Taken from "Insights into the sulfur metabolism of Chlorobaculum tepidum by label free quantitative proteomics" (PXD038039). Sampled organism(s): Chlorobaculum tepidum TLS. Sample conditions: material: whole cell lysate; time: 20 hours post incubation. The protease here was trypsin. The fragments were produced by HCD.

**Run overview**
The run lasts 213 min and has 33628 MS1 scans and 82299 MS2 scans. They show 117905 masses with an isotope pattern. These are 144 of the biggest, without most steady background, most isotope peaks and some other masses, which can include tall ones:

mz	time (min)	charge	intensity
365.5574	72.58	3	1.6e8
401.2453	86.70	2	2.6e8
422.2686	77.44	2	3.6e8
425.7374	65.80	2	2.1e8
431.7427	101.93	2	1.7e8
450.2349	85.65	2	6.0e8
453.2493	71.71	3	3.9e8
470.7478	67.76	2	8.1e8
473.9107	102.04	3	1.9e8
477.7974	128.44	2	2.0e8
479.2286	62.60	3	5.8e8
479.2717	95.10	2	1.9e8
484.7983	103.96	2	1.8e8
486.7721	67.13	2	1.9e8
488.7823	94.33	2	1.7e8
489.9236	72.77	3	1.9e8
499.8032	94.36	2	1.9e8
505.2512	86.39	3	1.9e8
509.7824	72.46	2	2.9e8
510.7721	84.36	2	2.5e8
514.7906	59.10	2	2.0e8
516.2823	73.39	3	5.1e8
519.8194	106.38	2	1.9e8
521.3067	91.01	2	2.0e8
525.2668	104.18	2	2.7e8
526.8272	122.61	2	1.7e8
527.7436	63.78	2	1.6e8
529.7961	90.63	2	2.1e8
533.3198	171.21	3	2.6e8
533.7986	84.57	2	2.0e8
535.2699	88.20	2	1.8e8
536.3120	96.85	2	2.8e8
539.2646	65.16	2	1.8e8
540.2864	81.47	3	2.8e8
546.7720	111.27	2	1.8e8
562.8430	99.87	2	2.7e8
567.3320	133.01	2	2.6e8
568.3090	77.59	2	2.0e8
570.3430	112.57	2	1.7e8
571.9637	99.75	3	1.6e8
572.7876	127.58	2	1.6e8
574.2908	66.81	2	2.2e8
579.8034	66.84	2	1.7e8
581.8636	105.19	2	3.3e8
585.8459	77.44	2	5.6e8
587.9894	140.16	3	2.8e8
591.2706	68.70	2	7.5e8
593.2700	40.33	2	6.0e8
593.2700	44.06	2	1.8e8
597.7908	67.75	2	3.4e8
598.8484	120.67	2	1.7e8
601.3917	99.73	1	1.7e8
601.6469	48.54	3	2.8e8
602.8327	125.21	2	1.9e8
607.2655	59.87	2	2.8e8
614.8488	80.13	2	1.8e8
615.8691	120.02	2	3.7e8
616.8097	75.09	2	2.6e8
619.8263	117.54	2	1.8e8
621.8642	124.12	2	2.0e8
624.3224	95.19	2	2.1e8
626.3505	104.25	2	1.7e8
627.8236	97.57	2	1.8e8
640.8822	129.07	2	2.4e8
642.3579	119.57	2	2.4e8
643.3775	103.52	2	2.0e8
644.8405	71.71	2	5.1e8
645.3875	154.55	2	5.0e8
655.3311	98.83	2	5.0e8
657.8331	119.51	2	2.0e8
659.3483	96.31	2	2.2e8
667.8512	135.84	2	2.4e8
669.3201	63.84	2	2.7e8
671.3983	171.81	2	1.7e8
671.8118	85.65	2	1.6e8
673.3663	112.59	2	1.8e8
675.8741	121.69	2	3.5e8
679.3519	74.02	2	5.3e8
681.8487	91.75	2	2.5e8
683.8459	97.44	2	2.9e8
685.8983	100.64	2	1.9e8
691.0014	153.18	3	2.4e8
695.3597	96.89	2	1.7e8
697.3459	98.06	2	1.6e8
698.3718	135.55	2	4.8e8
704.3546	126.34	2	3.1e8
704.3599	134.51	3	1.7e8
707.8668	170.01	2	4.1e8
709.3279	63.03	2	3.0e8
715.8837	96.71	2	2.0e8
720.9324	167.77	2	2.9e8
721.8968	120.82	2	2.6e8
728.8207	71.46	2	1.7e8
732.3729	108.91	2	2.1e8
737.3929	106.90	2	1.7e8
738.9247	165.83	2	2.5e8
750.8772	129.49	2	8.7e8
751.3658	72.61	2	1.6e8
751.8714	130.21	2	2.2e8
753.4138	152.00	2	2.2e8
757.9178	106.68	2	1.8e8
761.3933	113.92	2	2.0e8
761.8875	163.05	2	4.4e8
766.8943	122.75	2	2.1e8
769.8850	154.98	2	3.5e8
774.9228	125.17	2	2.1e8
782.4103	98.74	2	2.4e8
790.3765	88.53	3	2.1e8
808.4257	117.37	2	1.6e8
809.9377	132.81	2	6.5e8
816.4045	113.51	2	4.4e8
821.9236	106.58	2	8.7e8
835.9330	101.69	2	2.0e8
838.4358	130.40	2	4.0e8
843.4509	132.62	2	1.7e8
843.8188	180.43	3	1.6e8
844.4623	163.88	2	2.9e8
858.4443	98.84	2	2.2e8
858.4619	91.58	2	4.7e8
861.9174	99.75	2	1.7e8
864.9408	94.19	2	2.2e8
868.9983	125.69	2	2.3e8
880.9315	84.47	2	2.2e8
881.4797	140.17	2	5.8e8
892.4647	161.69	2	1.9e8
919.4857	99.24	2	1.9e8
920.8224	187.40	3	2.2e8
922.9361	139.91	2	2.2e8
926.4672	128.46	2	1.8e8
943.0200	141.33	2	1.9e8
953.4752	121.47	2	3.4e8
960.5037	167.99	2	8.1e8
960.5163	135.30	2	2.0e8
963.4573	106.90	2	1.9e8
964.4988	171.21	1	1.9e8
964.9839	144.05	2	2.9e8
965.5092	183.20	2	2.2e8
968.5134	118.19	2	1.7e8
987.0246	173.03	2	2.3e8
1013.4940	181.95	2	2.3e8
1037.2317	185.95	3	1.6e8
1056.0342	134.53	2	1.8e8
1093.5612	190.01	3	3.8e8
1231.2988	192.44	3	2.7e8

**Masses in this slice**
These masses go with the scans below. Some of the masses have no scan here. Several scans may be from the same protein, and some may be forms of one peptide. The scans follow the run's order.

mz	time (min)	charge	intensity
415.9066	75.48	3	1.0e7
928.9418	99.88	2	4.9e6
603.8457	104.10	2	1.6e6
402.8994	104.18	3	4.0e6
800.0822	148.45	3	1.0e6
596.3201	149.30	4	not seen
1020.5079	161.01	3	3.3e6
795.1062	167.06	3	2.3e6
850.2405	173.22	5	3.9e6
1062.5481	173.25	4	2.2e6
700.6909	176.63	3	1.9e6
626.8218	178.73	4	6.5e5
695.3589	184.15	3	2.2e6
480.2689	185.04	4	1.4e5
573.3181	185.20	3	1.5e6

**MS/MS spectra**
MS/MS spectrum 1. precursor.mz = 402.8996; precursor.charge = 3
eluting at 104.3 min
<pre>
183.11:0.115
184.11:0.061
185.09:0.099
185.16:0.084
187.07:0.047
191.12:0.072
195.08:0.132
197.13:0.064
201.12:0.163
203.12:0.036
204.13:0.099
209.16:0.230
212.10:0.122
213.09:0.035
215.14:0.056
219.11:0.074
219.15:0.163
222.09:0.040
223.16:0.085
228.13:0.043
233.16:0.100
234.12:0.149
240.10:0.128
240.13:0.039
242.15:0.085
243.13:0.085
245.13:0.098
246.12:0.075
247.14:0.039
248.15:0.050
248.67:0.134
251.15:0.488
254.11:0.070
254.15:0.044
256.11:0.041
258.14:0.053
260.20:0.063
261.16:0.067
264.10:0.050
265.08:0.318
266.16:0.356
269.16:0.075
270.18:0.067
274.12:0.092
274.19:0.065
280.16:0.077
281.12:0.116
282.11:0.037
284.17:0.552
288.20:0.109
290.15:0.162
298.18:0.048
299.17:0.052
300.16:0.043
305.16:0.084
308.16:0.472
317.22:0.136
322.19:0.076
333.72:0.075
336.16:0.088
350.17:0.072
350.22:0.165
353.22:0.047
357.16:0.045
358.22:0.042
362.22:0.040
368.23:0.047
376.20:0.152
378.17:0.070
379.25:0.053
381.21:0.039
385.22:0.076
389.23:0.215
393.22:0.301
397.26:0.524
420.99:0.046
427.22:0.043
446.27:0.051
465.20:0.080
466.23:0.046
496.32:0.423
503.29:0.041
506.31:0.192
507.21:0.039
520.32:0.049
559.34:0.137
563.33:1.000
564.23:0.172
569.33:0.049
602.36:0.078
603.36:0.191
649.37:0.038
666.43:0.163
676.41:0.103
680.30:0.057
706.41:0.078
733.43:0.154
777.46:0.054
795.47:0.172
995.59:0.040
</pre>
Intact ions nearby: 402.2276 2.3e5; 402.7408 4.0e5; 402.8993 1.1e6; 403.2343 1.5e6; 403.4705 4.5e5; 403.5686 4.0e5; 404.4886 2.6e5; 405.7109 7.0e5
Proposed peptides:
1. NPSIEGLVLHK (confidence 99%)
Fragment assignments: 284.17 y2 | 397.26 y3 | 496.32 y4 | 266.16 y2-H2O | 389.23 y7-H2O(2+) | 795.47 y7 | 350.22 internal VLH | 666.43 y6 | 248.67 y4(2+) | 195.08 b2-NH3 | 212.10 b2 | 281.12 b3-H2O | 280.16 internal PSI-H2O | 333.72 y6(2+) | 270.18 internal GLV | 184.11 a2 | 777.46 y7-H2O | 379.25 y3-H2O | 446.27 y8-NH3(2+) | 298.18 internal PSI | 427.22 internal PSIE | 300.16 internal IEG | 995.59 y9 | 282.11 b3-NH3

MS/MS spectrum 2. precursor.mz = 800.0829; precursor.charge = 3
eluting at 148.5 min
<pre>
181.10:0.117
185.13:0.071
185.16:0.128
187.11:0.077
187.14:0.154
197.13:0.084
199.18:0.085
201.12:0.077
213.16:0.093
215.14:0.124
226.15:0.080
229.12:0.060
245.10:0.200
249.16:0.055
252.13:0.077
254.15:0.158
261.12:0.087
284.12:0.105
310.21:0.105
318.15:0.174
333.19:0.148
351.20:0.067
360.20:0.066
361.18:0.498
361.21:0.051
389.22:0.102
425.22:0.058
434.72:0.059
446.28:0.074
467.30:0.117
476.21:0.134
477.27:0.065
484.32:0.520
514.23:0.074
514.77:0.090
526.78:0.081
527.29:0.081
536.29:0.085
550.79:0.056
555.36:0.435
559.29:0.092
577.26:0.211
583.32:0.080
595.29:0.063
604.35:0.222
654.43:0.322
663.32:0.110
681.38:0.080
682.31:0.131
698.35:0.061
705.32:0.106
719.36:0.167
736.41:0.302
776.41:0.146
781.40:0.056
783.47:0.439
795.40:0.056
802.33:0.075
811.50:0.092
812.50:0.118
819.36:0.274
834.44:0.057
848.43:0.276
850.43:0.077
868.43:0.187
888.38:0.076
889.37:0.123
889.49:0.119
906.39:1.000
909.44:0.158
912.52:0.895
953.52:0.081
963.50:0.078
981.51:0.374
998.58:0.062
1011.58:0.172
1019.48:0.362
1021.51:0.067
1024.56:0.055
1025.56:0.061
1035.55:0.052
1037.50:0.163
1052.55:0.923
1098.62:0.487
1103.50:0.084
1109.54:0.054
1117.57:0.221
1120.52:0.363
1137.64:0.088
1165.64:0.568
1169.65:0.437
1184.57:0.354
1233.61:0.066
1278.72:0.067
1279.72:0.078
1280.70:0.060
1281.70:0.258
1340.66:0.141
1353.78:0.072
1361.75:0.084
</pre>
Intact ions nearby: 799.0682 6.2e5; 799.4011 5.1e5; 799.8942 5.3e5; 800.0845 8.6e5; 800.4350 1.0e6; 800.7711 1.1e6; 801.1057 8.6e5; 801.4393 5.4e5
Proposed peptides:
1. YILHTH[Oxidation]SLALLTLSNQTDGER (confidence 50%)
2. YILH[Oxidation]THSLALLTLSNQTDGER (confidence 25%)
3. something unlisted (confidence 25%)
Positional isomers that this scan does not fully resolve.
Fragment assignments, assuming the first: 906.39 y8 | 1052.55 b9 | 1165.64 b10 | 361.18 y3 | 981.51 b8 | 1120.52 y10 | 1019.48 y9 | 819.36 y7 | 577.26 y5 | 868.43 b7 | 476.21 y4 | 889.37 y8-NH3 | 181.10 y3(2+) | 705.32 y6 | 1137.64 a10 | 1103.50 y10-NH3 | 1361.75 b12-H2O | 953.52 a8 | 526.78 b9(2+) | 583.32 b10(2+) | 681.38 b12-H2O(2+) | 963.50 b8-H2O | 1279.72 b11 isotope | 850.43 b7-H2O | 888.38 y8-H2O | 802.33 y7-NH3 | 1278.72 b11 | 1233.61 y11 | 1025.56 a9 isotope | 434.72 b7(2+) | 425.22 internal H[Oxidation]SLA | 781.40 b6 | 1024.56 a9 | 249.16 a2

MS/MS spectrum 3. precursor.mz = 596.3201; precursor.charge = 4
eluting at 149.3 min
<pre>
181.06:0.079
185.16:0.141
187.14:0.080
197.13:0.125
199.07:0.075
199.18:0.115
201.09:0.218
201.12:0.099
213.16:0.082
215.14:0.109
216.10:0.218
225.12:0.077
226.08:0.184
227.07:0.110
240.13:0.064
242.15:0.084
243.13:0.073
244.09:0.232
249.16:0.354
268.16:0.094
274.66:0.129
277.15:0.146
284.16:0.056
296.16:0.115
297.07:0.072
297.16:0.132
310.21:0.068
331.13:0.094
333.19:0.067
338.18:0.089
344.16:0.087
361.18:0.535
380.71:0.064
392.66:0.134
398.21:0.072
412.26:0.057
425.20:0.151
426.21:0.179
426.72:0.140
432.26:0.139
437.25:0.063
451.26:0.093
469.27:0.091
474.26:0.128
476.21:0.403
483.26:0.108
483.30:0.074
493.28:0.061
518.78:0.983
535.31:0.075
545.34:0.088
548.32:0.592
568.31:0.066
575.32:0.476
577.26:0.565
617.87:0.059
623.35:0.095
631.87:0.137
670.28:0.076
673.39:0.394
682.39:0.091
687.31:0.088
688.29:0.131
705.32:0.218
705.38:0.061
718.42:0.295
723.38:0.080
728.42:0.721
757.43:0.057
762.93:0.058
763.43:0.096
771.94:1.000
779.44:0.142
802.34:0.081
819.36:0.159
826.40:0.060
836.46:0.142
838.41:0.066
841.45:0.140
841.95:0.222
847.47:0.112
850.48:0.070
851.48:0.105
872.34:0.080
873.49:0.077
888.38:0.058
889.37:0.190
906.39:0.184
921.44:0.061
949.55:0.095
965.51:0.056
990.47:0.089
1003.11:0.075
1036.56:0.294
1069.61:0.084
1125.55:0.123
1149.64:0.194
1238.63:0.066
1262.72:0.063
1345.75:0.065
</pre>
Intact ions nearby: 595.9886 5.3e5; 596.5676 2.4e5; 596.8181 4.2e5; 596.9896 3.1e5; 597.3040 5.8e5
Proposed peptides:
1. YILHTHSLALLTLSNQTDGER (confidence 90%)
Fragment assignments: 518.78 b9(2+) | 577.26 y5 | 361.18 y3 | 575.32 b10(2+) | 476.21 y4 | 673.39 b12-H2O(2+) | 249.16 a2 | 1036.56 b9 | 705.32 y6 | 1149.64 b10 | 889.37 y8-NH3 | 906.39 y8 | 819.36 y7 | 277.15 b2 | 426.72 b7(2+) | 631.87 b11(2+) | 688.29 y6-NH3 | 474.26 b8-H2O(2+) | 197.13 internal LT-H2O | 215.14 internal LT | 483.26 b8(2+) | 201.12 internal SL | 682.39 b12(2+) | 687.31 y6-H2O | 344.16 y3-NH3 | 802.34 y7-NH3 | 187.14 internal LT-CO | 1345.75 b12-H2O | 1262.72 b11 | 888.38 y8-H2O | 965.51 b8
Further peaks fit a co-eluting peptide: NESPLRELEGLPLYR (3+), giving 244.09 b2 | 331.13 b3 | 338.18 y2 | 451.26 y3 | 548.32 y4 | 718.42 y6 | 826.40 b7 | 847.47 y7 | 1125.55 b10

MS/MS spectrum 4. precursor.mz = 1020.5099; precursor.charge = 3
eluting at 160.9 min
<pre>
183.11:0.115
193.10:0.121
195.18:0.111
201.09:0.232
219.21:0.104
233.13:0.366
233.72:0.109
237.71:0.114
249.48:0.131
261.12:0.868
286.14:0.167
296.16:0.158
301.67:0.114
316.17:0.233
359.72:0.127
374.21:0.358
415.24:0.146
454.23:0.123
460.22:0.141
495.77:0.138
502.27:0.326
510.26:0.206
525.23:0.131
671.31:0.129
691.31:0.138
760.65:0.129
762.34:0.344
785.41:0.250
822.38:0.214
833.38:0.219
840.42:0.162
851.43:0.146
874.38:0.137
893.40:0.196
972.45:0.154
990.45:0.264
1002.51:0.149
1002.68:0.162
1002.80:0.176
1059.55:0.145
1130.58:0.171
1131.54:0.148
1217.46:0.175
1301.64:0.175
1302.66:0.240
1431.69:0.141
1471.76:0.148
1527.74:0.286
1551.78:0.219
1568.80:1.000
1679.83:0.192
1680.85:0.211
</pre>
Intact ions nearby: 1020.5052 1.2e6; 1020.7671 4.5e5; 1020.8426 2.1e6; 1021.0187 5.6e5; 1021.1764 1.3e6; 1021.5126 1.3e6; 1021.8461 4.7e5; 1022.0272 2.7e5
Proposed peptides:
1. EALGDGYGQVPYIQPGLGLANLAHDAYEK (confidence 90%)
Fragment assignments: 1568.80 y15 | 374.21 internal PYI | 762.34 y6 | 502.27 internal PYIQ | 990.45 b10 | 1302.66 y12 isotope | 201.09 b2 | 1551.78 y15-NH3 | 833.38 y7 | 510.26 y4 | 1679.83 y16-NH3 | 1301.64 y12 | 286.14 internal LGD | 840.42 y16-NH3(2+) | 296.16 b3-H2O | 972.45 b10-H2O | 1131.54 y10 | 1471.76 y14 | 525.23 b6-H2O

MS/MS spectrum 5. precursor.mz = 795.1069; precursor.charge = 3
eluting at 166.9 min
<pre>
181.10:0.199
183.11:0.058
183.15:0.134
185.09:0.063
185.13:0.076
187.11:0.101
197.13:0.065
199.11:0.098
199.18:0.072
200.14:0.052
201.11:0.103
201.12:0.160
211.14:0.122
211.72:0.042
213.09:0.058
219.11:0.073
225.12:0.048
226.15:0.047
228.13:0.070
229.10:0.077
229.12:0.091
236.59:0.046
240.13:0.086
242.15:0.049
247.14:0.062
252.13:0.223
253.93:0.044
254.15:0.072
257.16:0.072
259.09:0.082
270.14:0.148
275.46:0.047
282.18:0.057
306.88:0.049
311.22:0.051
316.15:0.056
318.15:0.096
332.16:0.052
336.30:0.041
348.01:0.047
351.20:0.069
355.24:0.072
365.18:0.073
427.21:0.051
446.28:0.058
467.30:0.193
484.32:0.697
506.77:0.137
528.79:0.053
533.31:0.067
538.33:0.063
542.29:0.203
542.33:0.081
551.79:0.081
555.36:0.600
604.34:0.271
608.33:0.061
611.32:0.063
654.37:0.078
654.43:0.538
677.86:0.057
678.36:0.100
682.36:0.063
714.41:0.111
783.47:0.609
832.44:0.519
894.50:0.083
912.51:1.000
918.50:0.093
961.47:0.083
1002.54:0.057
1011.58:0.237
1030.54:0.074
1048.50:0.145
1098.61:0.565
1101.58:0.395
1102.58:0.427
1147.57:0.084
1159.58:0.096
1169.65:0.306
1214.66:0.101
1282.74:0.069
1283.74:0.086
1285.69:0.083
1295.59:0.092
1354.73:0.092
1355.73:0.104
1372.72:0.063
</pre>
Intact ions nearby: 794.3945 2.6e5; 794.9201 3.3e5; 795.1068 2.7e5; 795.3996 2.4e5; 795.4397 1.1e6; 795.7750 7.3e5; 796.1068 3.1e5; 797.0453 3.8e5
Proposed peptides:
1. KVFASAPMPTAIASVEEVAPIVR (confidence 99%)
Fragment assignments: 912.51 y8 | 484.32 y4 | 783.47 y7 | 555.36 y5 | 1098.61 y10 | 654.43 y6 | 832.44 b8 | 1102.58 b11 isotope | 1101.58 b11 | 1169.65 y11 | 604.34 b6 | 1011.58 y9 | 252.13 internal PTA-H2O | 542.29 b11-H2O(2+) | 181.10 internal PT-H2O | 467.30 y4-NH3 | 201.12 internal VE-CO | 270.14 internal PTA | 506.77 b10-H2O(2+) | 211.14 b2-NH3 | 201.11 internal PM-CO | 1214.66 b12 | 187.11 internal SV | 199.11 internal PT | 229.12 internal VE | 1283.74 y12 isotope | 1285.69 b13 | 894.50 y8-H2O | 259.09 internal EE | 229.10 internal PM | 185.13 internal AI | 1030.54 b10 | 219.11 internal FA | 257.16 y2-NH3 | 1282.74 y12 | 351.20 b7(2+) | 533.31 b5 | 538.33 y5-NH3 | 611.32 internal PMPTAI | 1372.72 b14 | 247.14 internal VF | 446.28 b4 | 1002.54 a10 | 677.86 b14-H2O(2+) | 282.18 internal API | 316.15 internal SVE

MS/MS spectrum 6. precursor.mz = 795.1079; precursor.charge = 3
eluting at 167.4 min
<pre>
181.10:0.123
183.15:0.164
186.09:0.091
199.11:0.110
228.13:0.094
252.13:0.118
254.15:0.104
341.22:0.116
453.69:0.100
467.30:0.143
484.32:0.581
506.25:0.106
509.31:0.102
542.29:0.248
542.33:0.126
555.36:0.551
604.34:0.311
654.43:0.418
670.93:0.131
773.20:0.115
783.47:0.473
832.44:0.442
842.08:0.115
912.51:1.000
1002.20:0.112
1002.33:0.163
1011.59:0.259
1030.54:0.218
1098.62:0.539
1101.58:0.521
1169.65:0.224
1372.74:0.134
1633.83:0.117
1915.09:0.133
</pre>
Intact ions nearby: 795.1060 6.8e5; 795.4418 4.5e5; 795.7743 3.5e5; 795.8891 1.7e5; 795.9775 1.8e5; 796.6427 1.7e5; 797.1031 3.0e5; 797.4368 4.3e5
The same precursor as scan 5. The peaks in common include that scan's y4, y5, y6, y7, y8, y9, y10 and y11.
Proposed peptides:
1. KVFASAPMPTAIASVEEVAPIVR (confidence 99%)
Fragment assignments: 912.51 y8 | 484.32 y4 | 555.36 y5 | 1098.62 y10 | 1101.58 b11 | 783.47 y7 | 832.44 b8 | 654.43 y6 | 604.34 b6 | 1011.59 y9 | 542.29 b11-H2O(2+) | 1169.65 y11 | 1030.54 b10 | 467.30 y4-NH3 | 181.10 internal PT-H2O | 199.11 internal PT

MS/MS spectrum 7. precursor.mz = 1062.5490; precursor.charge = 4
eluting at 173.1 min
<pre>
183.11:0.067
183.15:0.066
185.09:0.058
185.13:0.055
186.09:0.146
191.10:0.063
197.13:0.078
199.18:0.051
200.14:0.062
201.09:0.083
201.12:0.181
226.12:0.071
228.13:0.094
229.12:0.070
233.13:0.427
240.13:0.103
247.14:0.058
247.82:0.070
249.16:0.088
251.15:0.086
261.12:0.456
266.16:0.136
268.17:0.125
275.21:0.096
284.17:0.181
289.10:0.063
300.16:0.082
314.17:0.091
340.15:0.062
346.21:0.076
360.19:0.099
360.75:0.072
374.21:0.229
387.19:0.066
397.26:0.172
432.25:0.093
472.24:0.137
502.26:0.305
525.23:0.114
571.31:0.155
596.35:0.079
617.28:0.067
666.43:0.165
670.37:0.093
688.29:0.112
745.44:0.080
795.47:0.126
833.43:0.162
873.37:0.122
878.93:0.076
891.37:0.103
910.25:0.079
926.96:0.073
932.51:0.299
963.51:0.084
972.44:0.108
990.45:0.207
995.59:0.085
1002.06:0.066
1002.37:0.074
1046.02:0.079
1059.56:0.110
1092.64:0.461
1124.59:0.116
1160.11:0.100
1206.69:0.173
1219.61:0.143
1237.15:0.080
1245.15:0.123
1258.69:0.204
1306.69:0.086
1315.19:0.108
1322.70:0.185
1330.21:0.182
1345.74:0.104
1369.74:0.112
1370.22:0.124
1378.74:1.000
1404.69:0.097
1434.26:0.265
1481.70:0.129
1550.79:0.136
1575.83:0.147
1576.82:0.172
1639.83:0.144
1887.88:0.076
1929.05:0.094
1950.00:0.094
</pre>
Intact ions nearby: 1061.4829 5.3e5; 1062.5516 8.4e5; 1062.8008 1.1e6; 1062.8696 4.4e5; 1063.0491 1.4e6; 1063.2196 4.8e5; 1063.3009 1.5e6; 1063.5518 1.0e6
Against scan 4, the neutral mass is about 1187.66 Da heavier. Shared peaks include that scan's b2 and b10. Shifted by that mass: scan 4's y6 to 1950.00 (y17 here).
Proposed peptides:
1. EALGDGYGQVPYIQPGLGLANLAHDAYEKNPSIEGLVLHK (confidence 90%)
Fragment assignments: 1378.74 y26(2+) | 1092.64 y10 | 502.26 internal PYIQ | 1434.26 y27-NH3(2+) | 374.21 internal PYI | 990.45 b10 | 1330.21 y25(2+) | 284.17 y2 | 1206.69 y11 | 397.26 y3 | 666.43 y6 | 266.16 y2-H2O | 795.47 y7 | 268.17 internal PGL | 1370.22 y26-NH3(2+) | 1245.15 y23(2+) | 873.37 b9-H2O | 1124.59 y20(2+) | 525.23 b6-H2O | 1369.74 y26-H2O(2+) | 688.29 b7-H2O | 972.44 b10-H2O | 1160.11 y21(2+) | 360.19 internal VPY | 1950.00 y17 | 228.13 internal GLG | 314.17 b3 | 995.59 y9 | 201.09 b2 | 300.16 internal IEG | 387.19 internal SIEG

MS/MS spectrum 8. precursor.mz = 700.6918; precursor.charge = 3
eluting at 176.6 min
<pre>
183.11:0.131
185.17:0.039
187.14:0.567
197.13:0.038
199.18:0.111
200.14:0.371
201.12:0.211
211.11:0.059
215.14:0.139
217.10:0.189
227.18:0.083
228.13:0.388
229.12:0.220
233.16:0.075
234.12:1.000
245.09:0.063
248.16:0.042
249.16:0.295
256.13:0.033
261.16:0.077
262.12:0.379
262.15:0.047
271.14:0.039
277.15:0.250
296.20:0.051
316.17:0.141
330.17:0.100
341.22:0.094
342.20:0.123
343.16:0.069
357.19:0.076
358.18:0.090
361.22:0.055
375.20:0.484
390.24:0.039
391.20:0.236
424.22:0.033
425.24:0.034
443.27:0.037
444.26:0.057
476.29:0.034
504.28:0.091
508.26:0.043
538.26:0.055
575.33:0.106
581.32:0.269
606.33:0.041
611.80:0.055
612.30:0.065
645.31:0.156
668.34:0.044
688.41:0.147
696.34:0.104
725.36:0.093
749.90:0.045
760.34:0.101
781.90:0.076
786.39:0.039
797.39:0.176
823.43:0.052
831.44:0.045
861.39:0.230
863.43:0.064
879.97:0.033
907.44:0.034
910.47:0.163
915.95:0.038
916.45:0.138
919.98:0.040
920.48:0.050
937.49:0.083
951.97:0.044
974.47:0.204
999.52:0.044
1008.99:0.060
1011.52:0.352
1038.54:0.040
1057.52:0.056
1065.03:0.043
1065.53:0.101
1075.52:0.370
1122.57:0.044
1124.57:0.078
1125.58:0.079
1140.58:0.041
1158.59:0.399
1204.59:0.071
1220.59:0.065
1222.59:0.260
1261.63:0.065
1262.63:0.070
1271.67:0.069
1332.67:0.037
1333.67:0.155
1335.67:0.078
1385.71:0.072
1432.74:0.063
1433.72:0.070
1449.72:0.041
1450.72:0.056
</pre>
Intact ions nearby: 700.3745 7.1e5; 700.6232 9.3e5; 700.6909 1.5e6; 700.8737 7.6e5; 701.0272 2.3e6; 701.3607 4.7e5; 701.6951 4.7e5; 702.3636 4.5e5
Proposed peptides:
1. NFLYLNLFTLTDHM[Oxidation]VSR (confidence 99%)
Fragment assignments: 234.12 a2 | 375.20 b3 | 1158.59 y10-CH4SO | 262.12 b2 | 1075.52 y9 | 1011.52 y9-CH4SO | 581.32 y5-CH4SO | 1222.59 y10 | 391.20 internal YLN | 861.39 y7 | 974.47 y8 | 797.39 y7-CH4SO | 910.47 y8-CH4SO | 645.31 y5 | 696.34 y6-CH4SO | 760.34 y6 | 341.22 internal LNL | 725.36 y12(2+) | 504.28 internal LYLN | 358.18 b3-NH3 | 1335.67 y11 | 357.19 b3-H2O | 781.90 y13(2+) | 1385.71 y12-CH4SO | 1204.59 y10-H2O | 1271.67 y11-CH4SO | 612.30 y10(2+) isotope | 863.43 y14(2+) | 245.09 b2-NH3 | 444.26 y4-CH4SO | 1057.52 y9-H2O | 1450.72 y12 isotope | 361.22 y3 | 538.26 b4 | 611.80 y10(2+) | 262.15 y2 | 831.44 y14-CH4SO(2+) | 749.90 y13-CH4SO(2+) | 668.34 y11(2+) | 508.26 y4 | 1449.72 y12 | 390.24 internal LYL | 424.22 internal FLY
Further peaks fit a co-eluting peptide: TIDLLILNAPYHTAHSFSDLPVGFR (4+), giving 215.14 b2 | 330.17 b3 | 575.33 y5 | 688.41 y6 | 1124.57 y10 | 1261.63 y11 | 1332.67 y12 | 1433.72 y13

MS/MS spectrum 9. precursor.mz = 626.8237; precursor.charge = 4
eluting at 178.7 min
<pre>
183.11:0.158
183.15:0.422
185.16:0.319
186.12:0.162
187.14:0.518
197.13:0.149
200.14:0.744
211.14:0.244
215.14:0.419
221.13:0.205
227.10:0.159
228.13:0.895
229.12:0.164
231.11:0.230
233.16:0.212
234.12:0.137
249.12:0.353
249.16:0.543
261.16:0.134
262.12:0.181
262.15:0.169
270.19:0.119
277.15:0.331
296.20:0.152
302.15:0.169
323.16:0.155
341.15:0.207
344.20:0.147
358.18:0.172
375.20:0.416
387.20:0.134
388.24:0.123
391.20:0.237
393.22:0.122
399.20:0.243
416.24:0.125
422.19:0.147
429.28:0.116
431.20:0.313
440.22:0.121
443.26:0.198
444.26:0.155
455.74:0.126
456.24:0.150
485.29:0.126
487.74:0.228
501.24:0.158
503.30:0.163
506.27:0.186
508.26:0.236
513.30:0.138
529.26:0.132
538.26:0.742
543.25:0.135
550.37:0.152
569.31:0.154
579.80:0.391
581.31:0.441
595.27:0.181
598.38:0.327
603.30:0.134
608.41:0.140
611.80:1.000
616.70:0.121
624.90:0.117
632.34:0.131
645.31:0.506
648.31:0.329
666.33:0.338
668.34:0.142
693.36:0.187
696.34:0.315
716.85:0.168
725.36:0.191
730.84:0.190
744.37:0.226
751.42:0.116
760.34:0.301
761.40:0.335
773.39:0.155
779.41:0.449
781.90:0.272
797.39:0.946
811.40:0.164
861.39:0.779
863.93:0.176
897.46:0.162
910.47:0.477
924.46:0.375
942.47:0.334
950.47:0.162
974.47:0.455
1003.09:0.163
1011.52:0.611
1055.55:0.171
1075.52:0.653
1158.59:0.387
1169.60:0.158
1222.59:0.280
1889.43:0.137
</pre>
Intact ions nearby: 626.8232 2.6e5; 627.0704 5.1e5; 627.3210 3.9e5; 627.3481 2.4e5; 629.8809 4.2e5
Relative to scan 8, this peptide measures about 404.21 Da heavier. Recurring here: that scan's y7, y8, y9, y10, y10(2+), y11(2+), y12(2+) and y13(2+). Shifted by that mass: scan 8's b2 to 666.33 (b5 here), b3 to 779.41 (b6 here), b4 to 942.47 (b7 here).
Proposed peptides:
1. EFKNFLYLNLFTLTDHM[Oxidation]VSR (confidence 99%)
Fragment assignments: 611.80 y10(2+) | 797.39 y7-CH4SO | 861.39 y7 | 538.26 y9(2+) | 1075.52 y9 | 1011.52 y9-CH4SO | 645.31 y5 | 910.47 y8-CH4SO | 974.47 y8 | 779.41 b6 | 581.31 y5-CH4SO | 375.20 internal NFL | 579.80 y10-CH4SO(2+) | 1158.59 y10-CH4SO | 924.46 b7-H2O | 249.12 a2 | 666.33 b5 | 761.40 b6-H2O | 942.47 b7 | 648.31 b5-H2O | 696.34 y6-CH4SO | 431.20 y7(2+) | 760.34 y6 | 1222.59 y10 | 781.90 y13(2+) | 399.20 y7-CH4SO(2+) | 391.20 internal YLN | 508.26 y4 | 487.74 y8(2+) | 725.36 y12(2+) | 693.36 y12-CH4SO(2+) | 506.27 y9-CH4SO(2+) | 1055.55 b8 | 262.15 y2 | 716.85 y12-NH3(2+) | 503.30 internal KNFL | 501.24 b4-H2O | 1169.60 b9 | 323.16 y5(2+) | 444.26 y4-CH4SO | 773.39 y13-NH3(2+) | 422.19 y7-H2O(2+) | 344.20 y3-NH3 | 668.34 y11(2+) | 387.20 b3-H2O | 529.26 y9-H2O(2+) | 455.74 y8-CH4SO(2+)

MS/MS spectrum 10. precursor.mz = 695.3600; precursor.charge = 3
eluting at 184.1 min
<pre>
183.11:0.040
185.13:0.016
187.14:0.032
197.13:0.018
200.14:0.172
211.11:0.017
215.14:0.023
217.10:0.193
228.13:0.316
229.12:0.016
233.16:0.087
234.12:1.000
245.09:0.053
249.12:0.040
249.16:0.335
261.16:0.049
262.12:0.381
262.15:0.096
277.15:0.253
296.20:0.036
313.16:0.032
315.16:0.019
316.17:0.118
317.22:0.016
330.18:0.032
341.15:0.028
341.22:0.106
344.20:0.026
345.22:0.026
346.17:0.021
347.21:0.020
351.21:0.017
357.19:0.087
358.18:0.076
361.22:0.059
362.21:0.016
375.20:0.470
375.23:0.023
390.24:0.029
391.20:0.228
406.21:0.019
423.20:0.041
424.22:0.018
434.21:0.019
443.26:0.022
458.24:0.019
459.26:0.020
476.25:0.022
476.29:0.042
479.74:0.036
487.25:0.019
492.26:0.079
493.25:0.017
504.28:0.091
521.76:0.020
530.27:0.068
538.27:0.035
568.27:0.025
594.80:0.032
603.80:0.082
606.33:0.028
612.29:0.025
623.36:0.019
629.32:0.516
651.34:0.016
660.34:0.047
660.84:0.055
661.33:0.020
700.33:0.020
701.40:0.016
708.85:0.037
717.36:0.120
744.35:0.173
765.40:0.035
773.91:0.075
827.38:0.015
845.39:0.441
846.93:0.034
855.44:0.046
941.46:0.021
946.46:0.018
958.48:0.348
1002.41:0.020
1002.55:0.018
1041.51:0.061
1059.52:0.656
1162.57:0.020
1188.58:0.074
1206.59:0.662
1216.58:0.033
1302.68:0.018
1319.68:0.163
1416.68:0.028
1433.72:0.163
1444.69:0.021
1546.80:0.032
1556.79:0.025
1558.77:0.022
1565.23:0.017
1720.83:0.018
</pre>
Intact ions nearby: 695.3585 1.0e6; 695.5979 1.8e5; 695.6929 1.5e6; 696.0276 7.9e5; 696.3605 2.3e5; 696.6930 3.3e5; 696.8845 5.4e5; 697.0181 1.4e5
Against scan 8, this peptide measures about 16.00 Da lighter. The peaks in common include that scan's b2, b3, b4, y2 and y3. Moved by the same mass: that scan's y4 to 492.26, y5 to 629.32, y6 to 744.35, y7 to 845.39, y8 to 958.48.
Proposed peptides:
1. NFLYLNLFTLTDHMVSR (confidence 99%)
Fragment assignments: 234.12 a2 | 1206.59 y10 | 1059.52 y9 | 629.32 y5 | 375.20 b3 | 845.39 y7 | 262.12 b2 | 958.48 y8 | 249.16 internal LY-CO | 228.13 internal LN | 277.15 internal LY | 391.20 internal YLN | 744.35 y6 | 200.14 internal LN-CO | 1319.68 y11 | 1433.72 y12 | 717.36 y12(2+) | 341.22 internal LNL | 262.15 y2 | 504.28 internal LYLN | 233.16 internal FL-CO | 357.19 b3-H2O | 603.80 y10(2+) | 492.26 y4 | 358.18 b3-NH3 | 773.91 y13(2+) | 1188.58 y10-H2O | 530.27 y9(2+) | 1041.51 y9-H2O | 361.22 y3 | 660.84 y11(2+) isotope | 245.09 b2-NH3 | 261.16 internal FL | 660.34 y11(2+) | 855.44 y14(2+) | 423.20 y7(2+) | 249.12 internal FT | 708.85 y12-NH3(2+) | 479.74 y8(2+) | 538.27 b4 | 765.40 b6 | 846.93 y14-NH3(2+) | 1546.80 y13 | 594.80 y10-H2O(2+) | 187.14 internal TL-CO | 390.24 internal LYL | 1416.68 y12-NH3 | 344.20 y3-NH3 | 612.29 y5-NH3 | 215.14 internal TL | 476.25 internal NLFT | 347.21 a3 | 315.16 y5(2+) | 197.13 internal TL-H2O | 424.22 internal FLY | 362.21 internal LFT | 827.38 y7-H2O

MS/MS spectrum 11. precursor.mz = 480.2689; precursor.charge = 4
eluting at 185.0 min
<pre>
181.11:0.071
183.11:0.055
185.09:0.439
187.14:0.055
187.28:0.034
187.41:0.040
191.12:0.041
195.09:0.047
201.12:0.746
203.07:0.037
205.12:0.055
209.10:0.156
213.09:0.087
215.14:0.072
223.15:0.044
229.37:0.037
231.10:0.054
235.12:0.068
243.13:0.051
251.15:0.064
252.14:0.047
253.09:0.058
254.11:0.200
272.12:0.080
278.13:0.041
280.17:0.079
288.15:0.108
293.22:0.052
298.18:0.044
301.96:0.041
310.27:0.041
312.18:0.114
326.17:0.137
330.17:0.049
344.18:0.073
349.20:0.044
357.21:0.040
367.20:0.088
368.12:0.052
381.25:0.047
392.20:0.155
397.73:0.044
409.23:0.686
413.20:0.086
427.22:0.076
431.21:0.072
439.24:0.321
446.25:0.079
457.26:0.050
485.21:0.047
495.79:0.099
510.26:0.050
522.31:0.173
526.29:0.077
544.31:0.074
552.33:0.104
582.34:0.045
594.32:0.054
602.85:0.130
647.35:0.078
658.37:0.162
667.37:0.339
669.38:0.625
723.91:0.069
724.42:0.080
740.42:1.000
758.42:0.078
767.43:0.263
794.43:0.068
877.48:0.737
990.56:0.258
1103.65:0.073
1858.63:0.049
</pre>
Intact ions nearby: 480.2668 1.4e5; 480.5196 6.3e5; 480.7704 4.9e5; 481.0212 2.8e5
Proposed peptides:
1. SLSPSIETLLHAFLPHR (confidence 99%)
Fragment assignments: 740.42 y6 | 201.12 b2 | 877.48 y7 | 409.23 y3 | 669.38 y5 | 185.09 internal SP | 667.37 y11(2+) | 439.24 y7(2+) | 767.43 y13(2+) | 990.56 y8 | 254.11 internal SPS-H2O | 522.31 y4 | 658.37 y11-H2O(2+) | 209.10 internal HA | 392.20 y3-NH3 | 326.17 internal IET-H2O | 602.85 y10(2+) | 312.18 y2 | 288.15 b3 | 552.33 y9(2+) | 495.79 y8(2+) | 367.20 b4-H2O | 213.09 internal ET-H2O | 272.12 internal SPS | 724.42 y12(2+) isotope | 280.17 internal LSP-H2O | 758.42 y13-H2O(2+) | 427.22 internal PSIE | 544.31 y14(3+) | 344.18 internal IET | 1103.65 y9 | 431.21 internal SIET | 215.14 internal TL | 181.11 internal HA-CO | 723.91 y12(2+) | 235.12 internal PH | 251.15 internal LH | 187.14 internal TL-CO | 183.11 b2-H2O | 205.12 y3(2+) | 231.10 internal ET | 243.13 internal IE | 457.26 internal IETL | 330.17 internal SIE | 223.15 internal LH-CO | 298.18 internal LSP

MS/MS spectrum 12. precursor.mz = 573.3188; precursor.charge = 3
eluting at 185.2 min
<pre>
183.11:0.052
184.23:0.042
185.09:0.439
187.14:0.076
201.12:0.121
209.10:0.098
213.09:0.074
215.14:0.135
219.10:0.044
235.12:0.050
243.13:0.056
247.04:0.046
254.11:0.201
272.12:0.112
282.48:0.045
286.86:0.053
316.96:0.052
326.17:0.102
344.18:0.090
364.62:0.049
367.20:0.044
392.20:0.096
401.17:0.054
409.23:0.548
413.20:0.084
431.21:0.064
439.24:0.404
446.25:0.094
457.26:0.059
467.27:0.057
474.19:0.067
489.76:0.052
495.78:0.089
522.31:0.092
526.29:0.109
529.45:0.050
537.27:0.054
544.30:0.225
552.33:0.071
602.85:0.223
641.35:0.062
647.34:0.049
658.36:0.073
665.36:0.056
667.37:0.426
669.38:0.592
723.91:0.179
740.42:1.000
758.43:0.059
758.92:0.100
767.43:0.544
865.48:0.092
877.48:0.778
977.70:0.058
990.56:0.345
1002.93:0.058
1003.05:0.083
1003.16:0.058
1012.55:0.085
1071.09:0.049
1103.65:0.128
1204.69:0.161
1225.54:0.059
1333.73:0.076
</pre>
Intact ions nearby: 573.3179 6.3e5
Against scan 11, the neutral mass is about 200.11 Da lighter. Shared peaks include that scan's y8(2+), y9, y9(2+), y10(2+), y11(2+), y12(2+), y13(2+) and y14(3+).
Proposed peptides:
1. SPSIETLLHAFLPHR (confidence 99%)
Fragment assignments: 740.42 y6 | 877.48 y7 | 669.38 y5 | 409.23 y3 | 767.43 y13(2+) | 185.09 b2 | 667.37 y11(2+) | 439.24 y7(2+) | 990.56 y8 | 544.30 y14(3+) | 602.85 y10(2+) | 254.11 b3-H2O | 723.91 y12(2+) | 1204.69 y10 | 215.14 internal TL | 1103.65 y9 | 201.12 internal SI | 272.12 b3 | 326.17 internal IET-H2O | 758.92 y13-H2O(2+) isotope | 209.10 internal HA | 392.20 y3-NH3 | 522.31 y4 | 344.18 internal IET | 495.78 y8(2+) | 187.14 internal TL-CO | 1333.73 y11 | 658.36 y11-H2O(2+) | 552.33 y9(2+) | 431.21 internal SIET | 641.35 internal PSIETL | 457.26 internal IETL | 758.43 y13-H2O(2+) | 243.13 internal IE | 183.11 internal SI-H2O | 489.76 b9(2+) | 235.12 internal PH | 367.20 b4-H2O

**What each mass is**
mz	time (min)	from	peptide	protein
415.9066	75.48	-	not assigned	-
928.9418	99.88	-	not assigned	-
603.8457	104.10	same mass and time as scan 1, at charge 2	NPSIEGLVLHK	Oxidoreductase, short-chain dehydrogenase/reductase family (Q8KBL2)
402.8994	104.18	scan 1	NPSIEGLVLHK	Oxidoreductase, short-chain dehydrogenase/reductase family (Q8KBL2)
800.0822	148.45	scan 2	YILHTH[Oxidation]SLALLTLSNQTDGER (only a guess)	Oxidoreductase, short-chain dehydrogenase/reductase family (Q8KBL2), if the peptide is right
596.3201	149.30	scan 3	YILHTHSLALLTLSNQTDGER	Oxidoreductase, short-chain dehydrogenase/reductase family (Q8KBL2)
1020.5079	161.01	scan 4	EALGDGYGQVPYIQPGLGLANLAHDAYEK	Oxidoreductase, short-chain dehydrogenase/reductase family (Q8KBL2)
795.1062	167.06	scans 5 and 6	KVFASAPMPTAIASVEEVAPIVR	Oxidoreductase, short-chain dehydrogenase/reductase family (Q8KBL2)
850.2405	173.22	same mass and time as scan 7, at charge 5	EALGDGYGQVPYIQPGLGLANLAHDAYEKNPSIEGLVLHK	Oxidoreductase, short-chain dehydrogenase/reductase family (Q8KBL2)
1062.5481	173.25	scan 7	EALGDGYGQVPYIQPGLGLANLAHDAYEKNPSIEGLVLHK	Oxidoreductase, short-chain dehydrogenase/reductase family (Q8KBL2)
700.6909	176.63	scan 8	NFLYLNLFTLTDHM[Oxidation]VSR	Oxidoreductase, short-chain dehydrogenase/reductase family (Q8KBL2)
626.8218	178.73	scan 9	EFKNFLYLNLFTLTDHM[Oxidation]VSR	Oxidoreductase, short-chain dehydrogenase/reductase family (Q8KBL2)
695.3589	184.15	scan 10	NFLYLNLFTLTDHMVSR	Oxidoreductase, short-chain dehydrogenase/reductase family (Q8KBL2)
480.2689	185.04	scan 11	SLSPSIETLLHAFLPHR	Oxidoreductase, short-chain dehydrogenase/reductase family (Q8KBL2)
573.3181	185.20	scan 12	SPSIETLLHAFLPHR	Oxidoreductase, short-chain dehydrogenase/reductase family (Q8KBL2)

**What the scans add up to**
- Scans 1, 3, 4, 5, 6, 7, 8, 9, 10, 11 and 12: 9 peptides of Oxidoreductase, short-chain dehydrogenase/reductase family (CT1774, Q8KBL2). These scans cover residues 106-163, 167-206 and 240-262 of its 694 residues. Scan 2 may belong here too.